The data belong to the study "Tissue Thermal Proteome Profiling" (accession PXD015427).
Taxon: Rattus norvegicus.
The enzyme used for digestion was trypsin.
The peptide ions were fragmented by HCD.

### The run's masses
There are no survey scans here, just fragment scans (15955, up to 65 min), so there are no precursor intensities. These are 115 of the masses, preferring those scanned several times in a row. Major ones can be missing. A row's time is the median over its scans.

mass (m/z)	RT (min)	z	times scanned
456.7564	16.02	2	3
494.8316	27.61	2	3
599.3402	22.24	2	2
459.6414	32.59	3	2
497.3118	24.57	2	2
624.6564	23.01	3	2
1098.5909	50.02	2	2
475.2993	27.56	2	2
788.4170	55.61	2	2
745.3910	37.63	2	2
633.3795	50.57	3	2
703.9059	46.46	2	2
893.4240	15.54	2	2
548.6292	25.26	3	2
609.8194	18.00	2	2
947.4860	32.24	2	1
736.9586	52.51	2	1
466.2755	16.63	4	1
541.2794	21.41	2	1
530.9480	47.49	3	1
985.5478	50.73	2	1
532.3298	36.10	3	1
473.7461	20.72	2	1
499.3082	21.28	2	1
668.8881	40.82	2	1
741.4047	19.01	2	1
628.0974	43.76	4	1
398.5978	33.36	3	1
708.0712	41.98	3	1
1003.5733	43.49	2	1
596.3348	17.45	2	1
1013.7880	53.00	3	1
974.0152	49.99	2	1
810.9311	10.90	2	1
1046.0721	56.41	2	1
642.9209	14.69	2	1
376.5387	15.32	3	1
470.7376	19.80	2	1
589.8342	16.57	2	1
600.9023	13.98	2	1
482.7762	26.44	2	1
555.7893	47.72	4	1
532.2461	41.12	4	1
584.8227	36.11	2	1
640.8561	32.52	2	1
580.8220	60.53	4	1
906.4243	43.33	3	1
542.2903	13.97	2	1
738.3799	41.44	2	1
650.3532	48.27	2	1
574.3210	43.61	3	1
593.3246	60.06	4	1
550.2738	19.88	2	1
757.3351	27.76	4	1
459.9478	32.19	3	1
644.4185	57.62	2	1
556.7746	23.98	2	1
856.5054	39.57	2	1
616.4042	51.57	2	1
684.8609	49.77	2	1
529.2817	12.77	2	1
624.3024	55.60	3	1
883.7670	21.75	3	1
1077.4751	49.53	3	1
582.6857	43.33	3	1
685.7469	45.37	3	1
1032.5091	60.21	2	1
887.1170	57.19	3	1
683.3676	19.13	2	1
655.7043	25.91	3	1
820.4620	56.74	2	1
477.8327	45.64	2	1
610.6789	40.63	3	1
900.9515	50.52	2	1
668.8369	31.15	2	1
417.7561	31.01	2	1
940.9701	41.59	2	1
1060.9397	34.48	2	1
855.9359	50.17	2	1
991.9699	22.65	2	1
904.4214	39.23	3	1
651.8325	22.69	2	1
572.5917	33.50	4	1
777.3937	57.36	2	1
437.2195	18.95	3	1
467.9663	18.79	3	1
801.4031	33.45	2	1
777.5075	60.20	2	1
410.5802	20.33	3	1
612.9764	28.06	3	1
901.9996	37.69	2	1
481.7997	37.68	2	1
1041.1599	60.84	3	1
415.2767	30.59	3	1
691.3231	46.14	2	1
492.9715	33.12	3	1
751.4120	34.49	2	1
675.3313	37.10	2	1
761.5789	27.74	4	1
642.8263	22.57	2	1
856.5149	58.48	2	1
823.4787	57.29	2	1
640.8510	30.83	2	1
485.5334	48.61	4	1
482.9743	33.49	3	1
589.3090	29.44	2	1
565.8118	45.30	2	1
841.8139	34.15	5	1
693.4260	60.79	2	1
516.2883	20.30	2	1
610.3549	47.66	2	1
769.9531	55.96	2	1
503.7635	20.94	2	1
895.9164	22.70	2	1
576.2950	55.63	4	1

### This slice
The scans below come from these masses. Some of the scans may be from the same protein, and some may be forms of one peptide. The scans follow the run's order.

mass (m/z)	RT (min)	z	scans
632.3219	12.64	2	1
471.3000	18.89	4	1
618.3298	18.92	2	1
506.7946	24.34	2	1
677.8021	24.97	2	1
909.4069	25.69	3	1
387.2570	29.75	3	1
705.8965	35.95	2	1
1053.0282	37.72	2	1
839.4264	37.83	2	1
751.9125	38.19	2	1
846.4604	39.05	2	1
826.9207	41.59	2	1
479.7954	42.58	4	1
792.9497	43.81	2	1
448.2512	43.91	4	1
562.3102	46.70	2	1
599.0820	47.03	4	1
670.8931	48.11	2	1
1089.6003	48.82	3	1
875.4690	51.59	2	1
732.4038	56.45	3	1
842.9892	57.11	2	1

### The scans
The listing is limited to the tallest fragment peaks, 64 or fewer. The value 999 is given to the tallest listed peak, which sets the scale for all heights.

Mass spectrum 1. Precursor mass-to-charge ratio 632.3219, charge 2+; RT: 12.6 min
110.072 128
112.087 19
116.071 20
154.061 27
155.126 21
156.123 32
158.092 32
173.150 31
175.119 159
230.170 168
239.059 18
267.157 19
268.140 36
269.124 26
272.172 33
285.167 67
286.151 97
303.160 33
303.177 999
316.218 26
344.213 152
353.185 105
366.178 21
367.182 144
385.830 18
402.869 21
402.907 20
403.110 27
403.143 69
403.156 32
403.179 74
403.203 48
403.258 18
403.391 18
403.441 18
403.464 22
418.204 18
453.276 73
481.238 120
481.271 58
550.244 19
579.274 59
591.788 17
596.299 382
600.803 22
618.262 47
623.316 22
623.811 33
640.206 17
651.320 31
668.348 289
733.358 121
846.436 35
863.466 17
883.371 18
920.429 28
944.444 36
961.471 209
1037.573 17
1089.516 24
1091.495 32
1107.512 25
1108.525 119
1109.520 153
Peptide call: [TMT6plex]-NHDHLDQR
How sure: 0.99
Fragment ions:
ion	m/z
y_2	303.177
b_3	596.299
y_5	668.348
b_6	961.471
cleaved tag	230.170
y_1	175.119
b_1	344.213
b_4(2+)	367.182
Imm-H	110.072
b_4	733.358
b_6(2+)	481.238
y_2-NH3	286.151
a_2	453.276
y_2-H2O	285.167
b_3-NH3	579.274
b_2	481.271
b_6-NH3	944.444
b_5	846.436
precursor-NH3(2+)	623.811
y_1-NH3	158.092
y_5-NH3	651.320
y_7	920.429
a_1	316.218
precursor-H2O(2+)	623.316
int. DHL	366.178
Imm-R-NH3	112.087
y_3	418.204

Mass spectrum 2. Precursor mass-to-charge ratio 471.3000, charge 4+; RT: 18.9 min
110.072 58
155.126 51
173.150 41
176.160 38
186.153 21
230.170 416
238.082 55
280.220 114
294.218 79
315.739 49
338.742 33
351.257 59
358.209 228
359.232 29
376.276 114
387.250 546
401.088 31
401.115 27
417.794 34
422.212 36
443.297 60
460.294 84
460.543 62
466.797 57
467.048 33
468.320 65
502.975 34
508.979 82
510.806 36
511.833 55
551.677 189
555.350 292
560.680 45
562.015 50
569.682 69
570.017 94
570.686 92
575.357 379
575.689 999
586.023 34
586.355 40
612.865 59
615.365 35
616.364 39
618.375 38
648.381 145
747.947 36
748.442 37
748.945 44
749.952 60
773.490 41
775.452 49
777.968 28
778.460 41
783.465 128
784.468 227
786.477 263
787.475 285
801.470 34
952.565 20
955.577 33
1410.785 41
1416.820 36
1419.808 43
Peptide call: [TMT6plex]-K[TMT6plex]ADSSTTK[TMT6plex]K[TMT6plex]
How sure: 0.99
Fragment ions:
ion	m/z
b_3(2+)	387.250
cleaved tag	230.170
y_6(2+)	555.350
y_8(2+)	648.381
y_1	376.276
b_1(2+)	294.218
y_4(2+)	468.320
y_7(2+)	612.865
precursor-H2O(4+)	466.797
y_5(2+)	511.833
b_3	773.490
y_3(2+)	417.794
b_8(3+)	502.975
precursor-NH3(4+)	467.048

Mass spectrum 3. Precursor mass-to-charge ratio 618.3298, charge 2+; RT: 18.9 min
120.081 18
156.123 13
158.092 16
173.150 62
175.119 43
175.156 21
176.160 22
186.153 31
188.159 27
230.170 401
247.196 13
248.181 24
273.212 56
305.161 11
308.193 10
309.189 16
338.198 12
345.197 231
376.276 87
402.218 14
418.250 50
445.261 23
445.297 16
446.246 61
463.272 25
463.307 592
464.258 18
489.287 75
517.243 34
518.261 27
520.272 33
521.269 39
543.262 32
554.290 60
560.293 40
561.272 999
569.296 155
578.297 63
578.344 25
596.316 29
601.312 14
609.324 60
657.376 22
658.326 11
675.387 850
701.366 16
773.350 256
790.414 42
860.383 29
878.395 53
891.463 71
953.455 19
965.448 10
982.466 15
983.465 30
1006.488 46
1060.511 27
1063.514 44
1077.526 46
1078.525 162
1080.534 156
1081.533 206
Peptide call: [TMT6plex]-DTDPDSK[TMT6plex]
How sure: 0.80
Fragment ions:
ion	m/z
b_3	561.272
y_4	675.387
y_2	463.307
cleaved tag	230.170
b_5	773.350
b_1	345.197
y_1	376.276
y_6	891.463
b_2	446.246
precursor-H2O(2+)	609.324
a_2	418.250
y_5	790.414
b_3-H2O	543.262
b_6	860.383
y_4-H2O	657.376
y_2-H2O	445.297
y_4(2+)	338.198
b_4	658.326

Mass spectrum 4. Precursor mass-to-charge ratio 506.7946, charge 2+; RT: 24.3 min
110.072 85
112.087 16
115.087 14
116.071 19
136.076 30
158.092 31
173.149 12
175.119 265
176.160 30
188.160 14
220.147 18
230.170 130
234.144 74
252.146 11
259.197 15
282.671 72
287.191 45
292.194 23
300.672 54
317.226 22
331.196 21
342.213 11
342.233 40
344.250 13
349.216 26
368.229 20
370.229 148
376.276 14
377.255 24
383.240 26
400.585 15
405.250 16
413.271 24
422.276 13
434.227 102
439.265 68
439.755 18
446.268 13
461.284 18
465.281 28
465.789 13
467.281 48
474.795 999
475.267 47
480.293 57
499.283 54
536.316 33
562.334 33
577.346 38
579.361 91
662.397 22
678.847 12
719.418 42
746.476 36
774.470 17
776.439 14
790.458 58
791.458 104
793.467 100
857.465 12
Peptide call: [TMT6plex]-GM[Oxidation]PPPLR
How sure: 0.90
Fragment ions:
ion	m/z
precursor-CH4SO(2+)	474.795
y_1	175.119
b_2-CH4SO	370.229
cleaved tag	230.170
b_2	434.227
y_5	579.361
b_3-CH4SO	467.281
b_1	287.191
y_5-NH3	562.334
y_1-NH3	158.092
y_4-NH3	465.281
y_6-CH4SO	662.397
y_3-NH3	368.229
b_6-CH4SO	774.470
Imm-R-NH3	112.087
a_1	259.197

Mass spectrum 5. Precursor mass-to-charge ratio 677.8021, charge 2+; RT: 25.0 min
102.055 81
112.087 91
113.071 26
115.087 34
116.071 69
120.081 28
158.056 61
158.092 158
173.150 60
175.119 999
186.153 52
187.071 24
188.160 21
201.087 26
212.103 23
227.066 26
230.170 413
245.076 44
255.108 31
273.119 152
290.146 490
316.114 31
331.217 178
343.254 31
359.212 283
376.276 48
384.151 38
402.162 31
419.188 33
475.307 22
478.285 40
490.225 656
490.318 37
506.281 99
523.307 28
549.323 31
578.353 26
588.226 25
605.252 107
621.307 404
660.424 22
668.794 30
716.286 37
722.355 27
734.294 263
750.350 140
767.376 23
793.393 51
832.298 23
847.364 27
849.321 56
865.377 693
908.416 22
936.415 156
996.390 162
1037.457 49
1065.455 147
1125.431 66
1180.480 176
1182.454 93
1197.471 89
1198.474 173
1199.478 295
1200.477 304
Peptide call: [TMT6plex]-EFDEDAEDR
How sure: 0.99
Fragment ions:
ion	m/z
y_1	175.119
b_5	865.377
y_4	490.225
y_2	290.146
cleaved tag	230.170
b_3	621.307
b_1	359.212
y_6	734.294
a_1	331.217
b_8	1180.480
y_8	996.390
y_1-NH3	158.092
b_6	936.415
y_2-NH3	273.119
b_7	1065.455
b_4	750.350
y_5	605.252
b_2	506.281
Imm-R-NH3	112.087
Imm-E	102.055
y_7	849.321
a_7	1037.457
int. DE	245.076
a_2	478.285
y_6-H2O	716.286
y_3	419.188
y_3-NH3	402.162
int. EDA	316.114
precursor-H2O(2+)	668.794
Imm-F	120.081
b_5-H2O	847.364
a_4	722.355
int. DE-H2O	227.066
int. AE	201.087
y_5-NH3	588.226
int. DA	187.071
y_7-NH3	832.298
a_6	908.416

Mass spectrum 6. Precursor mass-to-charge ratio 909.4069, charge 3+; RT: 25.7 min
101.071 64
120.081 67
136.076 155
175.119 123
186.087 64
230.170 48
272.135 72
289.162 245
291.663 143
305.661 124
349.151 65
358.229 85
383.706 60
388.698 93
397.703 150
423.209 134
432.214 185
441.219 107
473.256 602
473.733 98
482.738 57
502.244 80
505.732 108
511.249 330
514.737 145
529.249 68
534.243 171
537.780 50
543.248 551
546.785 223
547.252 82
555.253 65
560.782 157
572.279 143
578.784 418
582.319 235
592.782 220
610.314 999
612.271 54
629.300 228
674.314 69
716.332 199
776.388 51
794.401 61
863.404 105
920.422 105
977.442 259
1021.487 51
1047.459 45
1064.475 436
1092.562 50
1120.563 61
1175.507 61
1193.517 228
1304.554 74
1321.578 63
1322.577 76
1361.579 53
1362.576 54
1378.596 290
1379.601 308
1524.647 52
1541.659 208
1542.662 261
Peptide call: [TMT6plex]-QDHPSSM[Oxidation]GVYGQESGGFSGPGENR at M+1
How sure: 0.90
Fragment ions:
ion	m/z
b_3	610.314
b_2	473.256
b_8(2+)	543.248
y_11	1064.475
y_14 M+1	1379.601
y_14	1378.596
y_15 M+1	1542.662
y_10	977.442
y_2	289.162
a_3	582.319
y_12	1193.517
y_6	629.300
b_9(2+)	592.782
y_15	1541.659
y_7	716.332
b_6-H2O(2+)	432.214
b_8-H2O(2+)	534.243
Imm-Y	136.076
b_5(2+)	397.703
b_7(2+)	514.737
y_5	572.279
b_3(2+)	305.661
y_1	175.119
b_7-H2O(2+)	505.732
b_6(2+)	441.219
y_8	863.404
y_9	920.422
b_5-H2O(2+)	388.698
b_1	358.229
y_13 M+1	1322.577
y_13-NH3	1304.554
y_2-NH3	272.135
b_10(2+)	674.314
Imm-F	120.081
int. YGQ	349.151
y_5-NH3	555.253
Imm-Q	101.071
int. GQ	186.087
y_13	1321.578
y_12-H2O	1175.507
b_9-CH4SO	1120.563
b_5	794.401
y_6-NH3	612.271
y_14-NH3 M+1	1362.576
y_14-NH3	1361.579
y_15-NH3	1524.647
b_8-CH4SO	1021.487
b_5-H2O	776.388
cleaved tag	230.170

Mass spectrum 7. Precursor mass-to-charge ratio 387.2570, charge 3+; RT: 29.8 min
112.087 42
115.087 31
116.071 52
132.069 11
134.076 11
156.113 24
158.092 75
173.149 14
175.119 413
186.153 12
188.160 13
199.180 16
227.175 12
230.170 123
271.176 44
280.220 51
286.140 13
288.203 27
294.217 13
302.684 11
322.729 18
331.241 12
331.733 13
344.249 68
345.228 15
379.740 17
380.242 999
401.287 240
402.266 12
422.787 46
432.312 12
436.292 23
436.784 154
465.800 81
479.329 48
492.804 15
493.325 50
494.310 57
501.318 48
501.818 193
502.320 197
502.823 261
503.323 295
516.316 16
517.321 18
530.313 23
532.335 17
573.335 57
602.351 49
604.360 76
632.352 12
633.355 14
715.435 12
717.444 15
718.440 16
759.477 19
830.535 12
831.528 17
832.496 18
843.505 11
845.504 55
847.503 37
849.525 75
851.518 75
Peptide call: no peptide assigned

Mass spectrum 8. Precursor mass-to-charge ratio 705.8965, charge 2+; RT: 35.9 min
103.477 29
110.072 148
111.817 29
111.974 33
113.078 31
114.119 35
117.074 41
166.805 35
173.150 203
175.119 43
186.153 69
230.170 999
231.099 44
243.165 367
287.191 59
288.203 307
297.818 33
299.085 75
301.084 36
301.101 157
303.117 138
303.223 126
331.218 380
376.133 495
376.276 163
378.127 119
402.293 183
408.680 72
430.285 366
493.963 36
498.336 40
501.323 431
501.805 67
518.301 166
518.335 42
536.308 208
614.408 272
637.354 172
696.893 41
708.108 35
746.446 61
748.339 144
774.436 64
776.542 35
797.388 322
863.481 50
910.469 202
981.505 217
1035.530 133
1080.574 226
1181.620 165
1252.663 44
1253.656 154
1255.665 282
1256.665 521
Peptide call: [TMT6plex]-TVALC[Carbamidomethyl]TC[Carbamidomethyl]K[TMT6plex]
How sure: 0.99
Fragment ions:
ion	m/z
cleaved tag	230.170
b_3	501.323
b_1	331.218
b_2	430.285
y_4	797.388
b_4	614.408
y_7	1080.574
y_6	981.505
y_2	536.308
y_5	910.469
a_2	402.293
y_3	637.354
y_1	376.276
a_1	303.223
b_5	774.436
a_5	746.446
precursor-H2O(2+)	696.893

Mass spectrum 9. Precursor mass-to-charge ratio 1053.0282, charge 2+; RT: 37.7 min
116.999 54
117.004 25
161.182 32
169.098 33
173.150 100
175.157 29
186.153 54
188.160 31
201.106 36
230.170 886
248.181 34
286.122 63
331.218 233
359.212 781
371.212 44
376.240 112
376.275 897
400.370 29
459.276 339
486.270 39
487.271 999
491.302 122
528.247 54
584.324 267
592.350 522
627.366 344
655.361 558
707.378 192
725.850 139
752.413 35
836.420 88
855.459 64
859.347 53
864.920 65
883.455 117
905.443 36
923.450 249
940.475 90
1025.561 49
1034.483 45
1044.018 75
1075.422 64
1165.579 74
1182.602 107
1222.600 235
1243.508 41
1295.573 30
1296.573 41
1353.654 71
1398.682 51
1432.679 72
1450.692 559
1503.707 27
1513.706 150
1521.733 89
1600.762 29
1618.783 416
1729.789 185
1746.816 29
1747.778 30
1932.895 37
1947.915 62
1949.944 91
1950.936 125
Peptide call: [TMT6plex]-EQPAPMGLESEDTDK[TMT6plex]
How sure: 0.99
Fragment ions:
ion	m/z
b_2	487.271
y_1	376.275
cleaved tag	230.170
b_1	359.212
y_11	1450.692
b_4	655.361
y_3	592.350
y_13	1618.783
a_4	627.366
a_2	459.276
b_3	584.324
y_6	923.450
y_9	1222.600
a_1	331.218
y_4	707.378
b_14	1729.789
b_12	1513.706
y_11(2+)	725.850
y_2	491.302
b_6	883.455
b_9	1182.602
b_7	940.475
y_12	1521.733
y_5	836.420
precursor-H2O(2+)	1044.018
y_8	1165.579
y_11-H2O	1432.679
y_14-H2O(2+)	864.920
a_6	855.459
int. PMG	286.122
int. PMGLE	528.247
b_11	1398.682
y_7-H2O	1034.483
y_6-H2O	905.443
b_5	752.413
int. PA	169.098
y_13-H2O	1600.762
y_12-H2O	1503.707

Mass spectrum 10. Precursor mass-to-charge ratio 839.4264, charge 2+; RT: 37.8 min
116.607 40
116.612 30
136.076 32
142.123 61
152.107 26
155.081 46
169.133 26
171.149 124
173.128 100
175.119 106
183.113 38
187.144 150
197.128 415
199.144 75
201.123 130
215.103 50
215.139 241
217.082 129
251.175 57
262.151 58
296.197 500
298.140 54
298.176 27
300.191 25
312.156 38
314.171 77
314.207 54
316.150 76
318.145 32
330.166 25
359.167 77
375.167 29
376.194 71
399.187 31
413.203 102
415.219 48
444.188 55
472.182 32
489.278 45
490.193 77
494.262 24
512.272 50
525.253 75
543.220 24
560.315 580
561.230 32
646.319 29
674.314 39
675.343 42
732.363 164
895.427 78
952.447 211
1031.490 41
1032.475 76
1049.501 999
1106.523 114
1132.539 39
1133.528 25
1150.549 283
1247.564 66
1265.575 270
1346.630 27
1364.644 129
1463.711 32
Peptide call: no peptide assigned

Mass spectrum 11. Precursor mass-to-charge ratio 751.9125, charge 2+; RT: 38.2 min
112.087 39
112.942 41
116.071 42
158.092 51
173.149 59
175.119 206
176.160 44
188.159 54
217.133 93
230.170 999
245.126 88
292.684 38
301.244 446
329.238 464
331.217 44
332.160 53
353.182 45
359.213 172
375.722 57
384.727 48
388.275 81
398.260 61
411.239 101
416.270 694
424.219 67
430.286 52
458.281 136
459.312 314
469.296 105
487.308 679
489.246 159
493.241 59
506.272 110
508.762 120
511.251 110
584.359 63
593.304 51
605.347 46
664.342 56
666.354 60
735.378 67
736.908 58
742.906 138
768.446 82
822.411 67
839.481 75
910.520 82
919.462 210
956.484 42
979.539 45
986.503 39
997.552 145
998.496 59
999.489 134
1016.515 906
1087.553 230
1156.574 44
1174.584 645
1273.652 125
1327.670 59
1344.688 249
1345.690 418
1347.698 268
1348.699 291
Peptide call: [TMT6plex]-VSAPPSAASPFSR
How sure: 0.99
Fragment ions:
ion	m/z
cleaved tag	230.170
y_10	1016.515
b_2	416.270
b_3	487.308
y_12	1174.584
b_1	329.238
a_1	301.244
a_3	459.312
y_11	1087.553
y_9	919.462
y_1	175.119
y_4-NH3	489.246
b_9	997.552
precursor-H2O(2+)	742.906
y_10-NH3	999.489
y_10(2+)	508.762
y_4	506.272
int. PPSAAS	511.251
b_3-H2O	469.296
y_2-NH3	245.126
b_8	910.520
b_6	768.446
a_2	388.275
b_7	839.481
y_7	735.378
int. PPSAA	424.219
y_8	822.411
b_4	584.359
b_2-H2O	398.260
y_10-H2O	998.496
y_6	664.342
int. SPF	332.160
y_1-NH3	158.092
y_5	593.304
int. SAPP	353.182
b_9-H2O	979.539
y_12-H2O	1156.574
Imm-R-NH3	112.087

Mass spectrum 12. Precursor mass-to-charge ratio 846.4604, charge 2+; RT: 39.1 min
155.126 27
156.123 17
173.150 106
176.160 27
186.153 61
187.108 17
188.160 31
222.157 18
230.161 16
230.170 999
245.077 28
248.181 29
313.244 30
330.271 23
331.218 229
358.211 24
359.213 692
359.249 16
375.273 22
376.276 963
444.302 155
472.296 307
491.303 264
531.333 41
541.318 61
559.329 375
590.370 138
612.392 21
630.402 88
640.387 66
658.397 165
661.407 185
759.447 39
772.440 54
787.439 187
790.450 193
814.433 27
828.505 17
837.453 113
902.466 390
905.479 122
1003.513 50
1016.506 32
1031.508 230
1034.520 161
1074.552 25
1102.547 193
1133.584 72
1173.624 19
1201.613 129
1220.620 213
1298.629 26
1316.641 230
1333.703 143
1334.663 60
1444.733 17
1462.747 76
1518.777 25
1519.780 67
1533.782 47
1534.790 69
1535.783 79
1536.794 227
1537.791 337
Peptide call: [TMT6plex]-EISVEDEAVDK[TMT6plex]
How sure: 0.99
Fragment ions:
ion	m/z
cleaved tag	230.170
y_1	376.276
b_1	359.213
b_6	902.466
b_3	559.329
b_2	472.296
y_2	491.303
b_10	1316.641
b_7	1031.508
a_1	331.218
y_9	1220.620
b_8	1102.547
y_5	790.450
b_5	787.439
y_4	661.407
b_4	658.397
y_7	1034.520
a_2	444.302
y_10	1333.703
y_3	590.370
b_9	1201.613
y_6	905.479
precursor-H2O(2+)	837.453
a_4	630.402
y_8	1133.584
b_4-H2O	640.387
b_3-H2O	541.318
y_5-H2O	772.440
a_7	1003.513
a_3	531.333
a_5	759.447
y_7-H2O	1016.506
int. ED	245.077
b_10-H2O	1298.629
a_8	1074.552
a_9	1173.624
int. SV	187.108
y_1-NH3	359.249

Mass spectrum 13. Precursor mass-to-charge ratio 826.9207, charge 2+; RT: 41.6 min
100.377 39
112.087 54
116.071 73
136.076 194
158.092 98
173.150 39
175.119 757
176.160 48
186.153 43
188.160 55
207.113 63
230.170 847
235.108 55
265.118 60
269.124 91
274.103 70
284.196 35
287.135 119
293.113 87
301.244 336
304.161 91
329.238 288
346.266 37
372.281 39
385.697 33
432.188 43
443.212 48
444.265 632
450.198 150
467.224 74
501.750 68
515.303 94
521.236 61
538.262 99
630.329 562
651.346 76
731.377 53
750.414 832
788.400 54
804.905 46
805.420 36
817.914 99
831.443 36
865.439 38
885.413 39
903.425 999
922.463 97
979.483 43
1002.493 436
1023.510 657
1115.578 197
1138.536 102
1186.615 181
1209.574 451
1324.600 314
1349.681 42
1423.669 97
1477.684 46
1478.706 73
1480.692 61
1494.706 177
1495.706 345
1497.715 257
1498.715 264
Peptide call: [TMT6plex]-VDADTGDVLAYER
How sure: 0.99
Fragment ions:
ion	m/z
b_7	903.425
cleaved tag	230.170
y_6	750.414
y_1	175.119
y_9	1023.510
b_2	444.265
b_4	630.329
y_11	1209.574
b_8	1002.493
a_1	301.244
y_12	1324.600
b_1	329.238
b_9	1115.578
Imm-Y	136.076
b_10	1186.615
y_3-NH3	450.198
y_2-NH3	287.135
y_10	1138.536
y_4	538.262
precursor-H2O(2+)	817.914
y_1-NH3	158.092
y_8	922.463
b_3	515.303
y_2	304.161
int. YE	293.113
y_5	651.346
y_3	467.224
int. DTG	274.103
int. AY-CO	207.113
y_4-NH3	521.236
int. YE-CO	265.118
int. AY	235.108
Imm-R-NH3	112.087
b_6	788.400
b_5	731.377
b_11	1349.681
b_7-H2O	885.413
y_7	865.439
int. VLA	284.196

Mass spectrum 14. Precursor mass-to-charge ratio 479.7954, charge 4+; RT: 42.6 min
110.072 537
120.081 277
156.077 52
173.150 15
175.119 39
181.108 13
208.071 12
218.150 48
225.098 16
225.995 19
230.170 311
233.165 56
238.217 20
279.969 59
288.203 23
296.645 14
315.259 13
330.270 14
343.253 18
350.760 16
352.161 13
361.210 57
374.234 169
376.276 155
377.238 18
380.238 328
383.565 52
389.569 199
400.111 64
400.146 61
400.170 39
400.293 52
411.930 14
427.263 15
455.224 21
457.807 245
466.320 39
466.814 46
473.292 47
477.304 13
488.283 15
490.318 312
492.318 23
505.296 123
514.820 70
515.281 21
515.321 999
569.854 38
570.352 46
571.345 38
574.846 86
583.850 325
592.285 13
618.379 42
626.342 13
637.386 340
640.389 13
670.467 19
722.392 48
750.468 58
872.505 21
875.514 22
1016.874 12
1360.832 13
Peptide call: [TMT6plex]-IK[TMT6plex]VDN[Deamidated]HLFNK[TMT6plex]
How sure: 0.98
Fragment ions:
ion	m/z
b_5(2+)	515.321
Imm-H	110.072
y_3	637.386
b_6(2+)	583.850
y_2	490.318
cleaved tag	230.170
Imm-F	120.081
b_4(2+)	457.807
b_6(3+)	389.569
y_1	376.276
b_6-H2O(2+)	574.846
y_4	750.468
b_3(2+)	400.293
y_2-NH3	473.292
b_1	343.253
b_2(2+)	350.760
b_7(3+)	427.263
a_1	315.259
b_7(2+)	640.389

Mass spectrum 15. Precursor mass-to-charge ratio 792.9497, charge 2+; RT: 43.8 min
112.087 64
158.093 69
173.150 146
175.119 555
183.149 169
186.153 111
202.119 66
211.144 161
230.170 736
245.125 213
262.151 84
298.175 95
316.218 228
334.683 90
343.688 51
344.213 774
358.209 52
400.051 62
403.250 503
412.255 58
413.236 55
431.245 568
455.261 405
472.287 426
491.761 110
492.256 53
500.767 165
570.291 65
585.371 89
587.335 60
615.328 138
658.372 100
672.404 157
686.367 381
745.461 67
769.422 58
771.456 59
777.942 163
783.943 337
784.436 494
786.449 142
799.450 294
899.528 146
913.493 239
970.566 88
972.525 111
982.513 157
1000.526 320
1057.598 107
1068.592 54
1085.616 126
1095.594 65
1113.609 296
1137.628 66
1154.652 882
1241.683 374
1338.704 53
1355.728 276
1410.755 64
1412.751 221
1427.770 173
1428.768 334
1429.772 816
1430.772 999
Peptide call: [TMT6plex]-NSPSALNSLPLSR
How sure: 0.99
Fragment ions:
ion	m/z
y_11	1154.652
b_1	344.213
cleaved tag	230.170
b_2	431.245
y_1	175.119
a_2	403.250
precursor-NH3(2+)	784.436
y_4	472.287
y_4-NH3	455.261
b_5	686.367
y_12	1241.683
precursor-H2O(2+)	783.943
b_8	1000.526
b_9	1113.609
b_6	799.450
b_7	913.493
a_1	316.218
y_2-NH3	245.125
int. LP-CO	183.149
int. LP	211.144
b_8-H2O	982.513
y_6	672.404
y_8	899.528
y_7	786.449
b_4	615.328
a_9	1085.616
a_8	972.525
y_10	1057.598
a_5	658.372
int. SLP	298.175
y_5	585.371
y_9	970.566
y_2	262.151
y_1-NH3	158.093
y_11-NH3	1137.628
int. PSALNS	570.291
b_9-H2O	1095.594
Imm-R-NH3	112.087
a_4	587.335
a_6	771.456
y_7-NH3	769.422
b_2-H2O	413.236
y_3-NH3	358.209

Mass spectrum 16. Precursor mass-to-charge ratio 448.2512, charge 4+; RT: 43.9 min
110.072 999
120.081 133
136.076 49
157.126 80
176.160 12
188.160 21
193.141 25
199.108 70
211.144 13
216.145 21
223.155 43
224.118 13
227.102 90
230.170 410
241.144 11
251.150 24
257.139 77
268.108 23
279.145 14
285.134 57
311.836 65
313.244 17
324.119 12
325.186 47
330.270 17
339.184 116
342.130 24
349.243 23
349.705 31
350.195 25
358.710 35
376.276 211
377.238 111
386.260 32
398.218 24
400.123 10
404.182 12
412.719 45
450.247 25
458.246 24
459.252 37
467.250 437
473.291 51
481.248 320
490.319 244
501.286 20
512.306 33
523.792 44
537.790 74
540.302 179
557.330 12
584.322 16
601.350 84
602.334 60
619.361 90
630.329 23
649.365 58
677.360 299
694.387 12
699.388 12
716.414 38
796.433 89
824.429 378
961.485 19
Peptide call: [TMT6plex]-FYHFHLPENK[TMT6plex]
How sure: 0.99
Fragment ions:
ion	m/z
Imm-H	110.072
cleaved tag	230.170
b_4	824.429
b_5(2+)	481.248
b_3	677.360
y_2	490.319
y_1	376.276
b_2	540.302
Imm-F	120.081
b_3(2+)	339.184
b_1	377.238
y_3	619.361
int. PE	227.102
a_4	796.433
y_3-H2O	601.350
int. HF-CO	257.139
b_6(2+)	537.790
int. PE-CO	199.108
y_3-NH3	602.334
a_3	649.365
int. HF	285.134
y_2-NH3	473.291
Imm-Y	136.076
b_4(2+)	412.719
int. HL-CO	223.155
y_4	716.414
y_4(2+)	358.710
a_2	512.306
y_4-H2O(2+)	349.705
y_4-NH3(2+)	350.195
int. FHL	398.218
int. HL	251.150
a_1	349.243
b_5	961.485
int. LP	211.144
y_4-NH3	699.388

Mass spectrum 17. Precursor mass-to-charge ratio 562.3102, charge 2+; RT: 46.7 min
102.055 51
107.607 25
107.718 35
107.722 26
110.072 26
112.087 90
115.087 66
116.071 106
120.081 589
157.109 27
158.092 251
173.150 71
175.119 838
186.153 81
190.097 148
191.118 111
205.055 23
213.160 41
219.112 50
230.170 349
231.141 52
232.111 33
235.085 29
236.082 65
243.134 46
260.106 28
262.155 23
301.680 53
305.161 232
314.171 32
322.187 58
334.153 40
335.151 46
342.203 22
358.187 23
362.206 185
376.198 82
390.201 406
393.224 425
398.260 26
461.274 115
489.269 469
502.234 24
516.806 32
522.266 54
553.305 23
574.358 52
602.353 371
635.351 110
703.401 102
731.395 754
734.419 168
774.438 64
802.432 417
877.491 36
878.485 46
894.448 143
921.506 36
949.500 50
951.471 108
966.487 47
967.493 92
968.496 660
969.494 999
Peptide call: [TMT6plex]-C[Carbamidomethyl]VLEAFR
How sure: 0.99
Fragment ions:
ion	m/z
y_1	175.119
b_4	731.395
Imm-F	120.081
b_2	489.269
y_3	393.224
b_5	802.432
b_1	390.201
b_3	602.353
cleaved tag	230.170
y_1-NH3	158.092
y_2-NH3	305.161
a_1	362.206
y_6	734.419
a_2	461.274
int. AF-CO	191.118
y_5	635.351
a_4	703.401
Imm-R-NH3	112.087
y_3-NH3	376.198
a_5	774.438
y_2	322.187
y_4	522.266
a_3	574.358
Imm-E	102.055
int. AF	219.112
b_6	949.500
int. LE	243.134
int. VL	213.160
a_6	921.506
int. LEA	314.171
y_1-H2O	157.109
precursor-H2O(2+)	553.305
int. VLE	342.203

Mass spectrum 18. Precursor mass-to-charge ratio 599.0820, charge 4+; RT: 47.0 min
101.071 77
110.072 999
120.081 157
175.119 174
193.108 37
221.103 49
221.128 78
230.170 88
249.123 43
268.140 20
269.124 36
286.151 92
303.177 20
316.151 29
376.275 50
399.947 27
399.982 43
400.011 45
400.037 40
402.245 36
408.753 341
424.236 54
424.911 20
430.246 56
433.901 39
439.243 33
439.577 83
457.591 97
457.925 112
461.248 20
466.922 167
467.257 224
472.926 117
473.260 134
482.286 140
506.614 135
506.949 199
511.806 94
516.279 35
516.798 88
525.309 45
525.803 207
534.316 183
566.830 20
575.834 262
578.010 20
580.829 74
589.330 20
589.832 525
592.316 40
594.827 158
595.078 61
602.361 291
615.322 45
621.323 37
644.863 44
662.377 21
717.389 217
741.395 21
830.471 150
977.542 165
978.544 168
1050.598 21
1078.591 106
Peptide call: [TMT6plex]-K[TMT6plex]GGDFSQHTFIDSLVQR
How sure: 0.99
Fragment ions:
ion	m/z
Imm-H	110.072
b_7(2+)	589.832
b_4(2+)	408.753
y_5	602.361
y_6	717.389
b_6(2+)	525.803
y_1	175.119
y_8 M+1	978.544
y_8	977.542
precursor-NH3(4+)	594.827
Imm-F	120.081
y_7	830.471
b_5(2+)	482.286
b_9(3+) M+1	473.260
b_9(3+)	472.926
y_9	1078.591
y_2-NH3	286.151
cleaved tag	230.170
b_6-H2O(2+)	516.798
int. TF-CO	221.128
Imm-Q	101.071
b_7-H2O(2+)	580.829
precursor-NH3(4+) M+1	595.078
int. TF	249.123
y_3	402.245
b_8(3+)	439.243
int. IDS	316.151
b_6	1050.598
y_2	303.177

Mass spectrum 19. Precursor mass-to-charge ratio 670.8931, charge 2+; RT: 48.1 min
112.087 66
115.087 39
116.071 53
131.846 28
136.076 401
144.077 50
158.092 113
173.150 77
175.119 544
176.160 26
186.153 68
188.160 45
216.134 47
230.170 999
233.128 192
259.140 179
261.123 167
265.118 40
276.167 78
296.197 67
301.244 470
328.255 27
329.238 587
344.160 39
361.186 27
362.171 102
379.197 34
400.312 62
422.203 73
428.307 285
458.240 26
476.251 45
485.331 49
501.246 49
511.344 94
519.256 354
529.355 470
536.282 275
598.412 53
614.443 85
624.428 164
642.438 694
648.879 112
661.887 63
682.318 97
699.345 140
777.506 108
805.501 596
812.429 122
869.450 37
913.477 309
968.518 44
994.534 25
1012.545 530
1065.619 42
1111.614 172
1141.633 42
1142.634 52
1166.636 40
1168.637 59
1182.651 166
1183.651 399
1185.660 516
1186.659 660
Peptide call: [TMT6plex]-VVTLYPYTR
How sure: 0.99
Fragment ions:
ion	m/z
cleaved tag	230.170
b_4	642.438
b_5	805.501
b_1	329.238
y_1	175.119
y_8	1012.545
a_1	301.244
b_3	529.355
Imm-Y	136.076
y_4-NH3	519.256
y_7	913.477
b_2	428.307
y_4	536.282
int. YP-CO	233.128
y_2-NH3	259.140
int. YP	261.123
b_4-H2O	624.428
y_5	699.345
y_6	812.429
y_1-NH3	158.092
a_5	777.506
int. PYT	362.171
y_5-NH3	682.318
b_3-H2O	511.344
a_4	614.443
y_2	276.167
y_3-NH3	422.203
Imm-R-NH3	112.087
precursor-H2O(2+)	661.887
a_2	400.312
b_7	1065.619
int. YT	265.118
int. PYT-H2O	344.160
y_8-H2O	994.534

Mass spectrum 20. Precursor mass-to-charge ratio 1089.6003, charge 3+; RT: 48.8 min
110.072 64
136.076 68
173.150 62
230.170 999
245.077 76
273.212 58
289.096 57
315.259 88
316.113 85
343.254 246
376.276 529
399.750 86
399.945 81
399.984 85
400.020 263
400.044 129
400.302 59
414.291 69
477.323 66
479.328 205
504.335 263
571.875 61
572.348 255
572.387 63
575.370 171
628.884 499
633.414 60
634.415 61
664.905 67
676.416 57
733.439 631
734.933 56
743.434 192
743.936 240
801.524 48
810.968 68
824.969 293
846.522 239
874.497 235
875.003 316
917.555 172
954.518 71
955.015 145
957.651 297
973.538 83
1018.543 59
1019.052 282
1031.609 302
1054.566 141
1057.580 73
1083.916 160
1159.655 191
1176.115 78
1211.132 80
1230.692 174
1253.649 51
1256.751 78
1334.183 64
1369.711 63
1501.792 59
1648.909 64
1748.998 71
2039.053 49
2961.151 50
Peptide call: unknown

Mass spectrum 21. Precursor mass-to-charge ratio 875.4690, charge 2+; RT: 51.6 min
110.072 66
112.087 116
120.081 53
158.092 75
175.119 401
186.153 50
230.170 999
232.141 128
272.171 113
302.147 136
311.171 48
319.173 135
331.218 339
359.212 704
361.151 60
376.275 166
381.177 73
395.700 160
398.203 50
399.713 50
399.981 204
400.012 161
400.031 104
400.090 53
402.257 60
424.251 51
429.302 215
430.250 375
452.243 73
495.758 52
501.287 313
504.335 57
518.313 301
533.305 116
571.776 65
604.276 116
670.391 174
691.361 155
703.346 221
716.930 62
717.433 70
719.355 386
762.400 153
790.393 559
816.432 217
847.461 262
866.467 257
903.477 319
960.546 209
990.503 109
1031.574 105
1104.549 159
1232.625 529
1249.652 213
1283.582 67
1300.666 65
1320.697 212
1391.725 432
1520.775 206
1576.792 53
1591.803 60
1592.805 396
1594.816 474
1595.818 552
Peptide call: [TMT6plex]-EAAW[Dioxidation]AISNLTISGR
How sure: 0.90
Fragment ions:
ion	m/z
cleaved tag	230.170
b_1	359.212
b_5	790.393
y_11-NH3	1232.625
y_13	1391.725
y_1	175.119
b_4	719.355
b_2	430.250
a_1	331.218
b_6	903.477
b_3	501.287
y_8	847.461
precursor-H2O(2+)	866.467
y_11	1249.652
y_12	1320.697
y_9	960.546
b_8	1104.549
a_4	691.361
a_5	762.400
y_3-NH3	302.147
y_3	319.173
y_2	232.141
y_5	533.305
Imm-R-NH3	112.087
b_7	990.503
y_10	1031.574
y_1-NH3	158.092
b_10-H2O	1300.666
int. AAW[Dioxidation]	361.151
a_2	402.257

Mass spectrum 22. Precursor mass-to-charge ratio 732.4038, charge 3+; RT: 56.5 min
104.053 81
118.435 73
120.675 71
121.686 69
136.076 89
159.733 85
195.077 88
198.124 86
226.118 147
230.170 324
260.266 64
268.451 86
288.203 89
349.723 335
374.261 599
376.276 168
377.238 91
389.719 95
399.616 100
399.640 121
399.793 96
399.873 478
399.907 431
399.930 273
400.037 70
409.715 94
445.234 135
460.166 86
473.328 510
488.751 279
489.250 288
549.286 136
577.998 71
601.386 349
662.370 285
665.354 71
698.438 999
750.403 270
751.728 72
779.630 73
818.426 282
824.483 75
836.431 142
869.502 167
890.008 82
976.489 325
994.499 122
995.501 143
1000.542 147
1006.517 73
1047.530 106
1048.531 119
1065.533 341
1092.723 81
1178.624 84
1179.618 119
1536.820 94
Peptide call: no confident match

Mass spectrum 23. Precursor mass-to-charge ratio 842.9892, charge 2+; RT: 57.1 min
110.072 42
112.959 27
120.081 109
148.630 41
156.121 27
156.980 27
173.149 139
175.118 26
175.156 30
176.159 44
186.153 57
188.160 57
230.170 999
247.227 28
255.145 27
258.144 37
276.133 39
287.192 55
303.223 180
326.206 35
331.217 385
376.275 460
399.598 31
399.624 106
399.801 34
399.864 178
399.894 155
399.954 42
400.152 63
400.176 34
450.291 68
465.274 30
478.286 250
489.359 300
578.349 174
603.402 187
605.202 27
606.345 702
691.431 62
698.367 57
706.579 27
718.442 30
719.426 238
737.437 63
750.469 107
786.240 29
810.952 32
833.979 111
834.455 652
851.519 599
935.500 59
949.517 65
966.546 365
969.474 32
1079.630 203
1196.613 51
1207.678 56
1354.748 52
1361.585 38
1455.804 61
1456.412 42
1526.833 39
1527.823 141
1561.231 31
Peptide call: [TMT6plex]-TFQIN[Deamidated]TFNLK[TMT6plex]
How sure: 0.99
Fragment ions:
ion	m/z
cleaved tag	230.170
b_3	606.345
b_5	834.455
y_5	851.519
y_1	376.275
b_1	331.217
y_6	966.546
y_2	489.359
b_2	478.286
b_4	719.426
y_7	1079.630
y_3	603.402
a_1	303.223
a_3	578.349
precursor-H2O(2+)	833.979
Imm-F	120.081
y_4	750.469
a_2	450.291
y_6-NH3	949.517
a_4	691.431
b_6	935.500
y_8	1207.678
y_9	1354.748
b_8	1196.613
int. FQ	276.133

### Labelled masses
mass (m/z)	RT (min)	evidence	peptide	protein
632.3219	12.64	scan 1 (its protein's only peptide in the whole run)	[TMT6plex]-NHDHLDQR	Plxna1 (rests on one peptide)
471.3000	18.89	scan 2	[TMT6plex]-K[TMT6plex]ADSSTTK[TMT6plex]K[TMT6plex]	Dek
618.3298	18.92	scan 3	[TMT6plex]-DTDPDSK[TMT6plex] (uncertain)	-
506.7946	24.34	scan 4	[TMT6plex]-GM[Oxidation]PPPLR	Ewsr1
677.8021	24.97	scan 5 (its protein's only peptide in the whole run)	[TMT6plex]-EFDEDAEDR	Septin9 (rests on one peptide)
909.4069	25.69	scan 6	[TMT6plex]-QDHPSSM[Oxidation]GVYGQESGGFSGPGENR at M+1	Ewsr1
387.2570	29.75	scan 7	not assigned	-
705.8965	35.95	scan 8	[TMT6plex]-TVALC[Carbamidomethyl]TC[Carbamidomethyl]K[TMT6plex]	RCG33529, isoform CRA_c (A6HIL3)
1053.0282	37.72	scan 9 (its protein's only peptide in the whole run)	[TMT6plex]-EQPAPMGLESEDTDK[TMT6plex]	Dcp1a (rests on one peptide)
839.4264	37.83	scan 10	not assigned	-
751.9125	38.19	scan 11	[TMT6plex]-VSAPPSAASPFSR	Synpo
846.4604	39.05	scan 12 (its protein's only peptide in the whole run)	[TMT6plex]-EISVEDEAVDK[TMT6plex]	Ganc (rests on one peptide)
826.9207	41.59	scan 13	[TMT6plex]-VDADTGDVLAYER	Cdh5
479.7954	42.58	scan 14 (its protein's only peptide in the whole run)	[TMT6plex]-IK[TMT6plex]VDN[Deamidated]HLFNK[TMT6plex]	Pip4k2a (or a close relative) (rests on one peptide)
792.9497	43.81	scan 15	[TMT6plex]-NSPSALNSLPLSR	Gdpgp1
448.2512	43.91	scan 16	[TMT6plex]-FYHFHLPENK[TMT6plex]	Cdh5
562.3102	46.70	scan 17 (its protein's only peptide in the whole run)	[TMT6plex]-C[Carbamidomethyl]VLEAFR	Rig1 (rests on one peptide)
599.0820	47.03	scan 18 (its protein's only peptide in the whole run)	[TMT6plex]-K[TMT6plex]GGDFSQHTFIDSLVQR	Cyp20a1 (rests on one peptide)
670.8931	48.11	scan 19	[TMT6plex]-VVTLYPYTR	Abi3
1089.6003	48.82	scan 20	not assigned	-
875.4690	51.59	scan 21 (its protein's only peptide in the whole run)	[TMT6plex]-EAAW[Dioxidation]AISNLTISGR	Kpna4 (rests on one peptide)
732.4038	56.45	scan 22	not assigned	-
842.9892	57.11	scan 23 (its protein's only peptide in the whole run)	[TMT6plex]-TFQIN[Deamidated]TFNLK[TMT6plex]	Lamp2 (rests on one peptide)

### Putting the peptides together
- Scans 4 and 6: 2 peptides of EWS RNA-binding protein 1 (Ewsr1, A0A140UHY3). These scans cover residues 275-298 and 471-477 of its 662 residues.
- Scans 13 and 16: 2 peptides of Cadherin-5 (Cdh5, F1M7E5). These scans cover residues 85-97 and 367-376 of its 777 residues.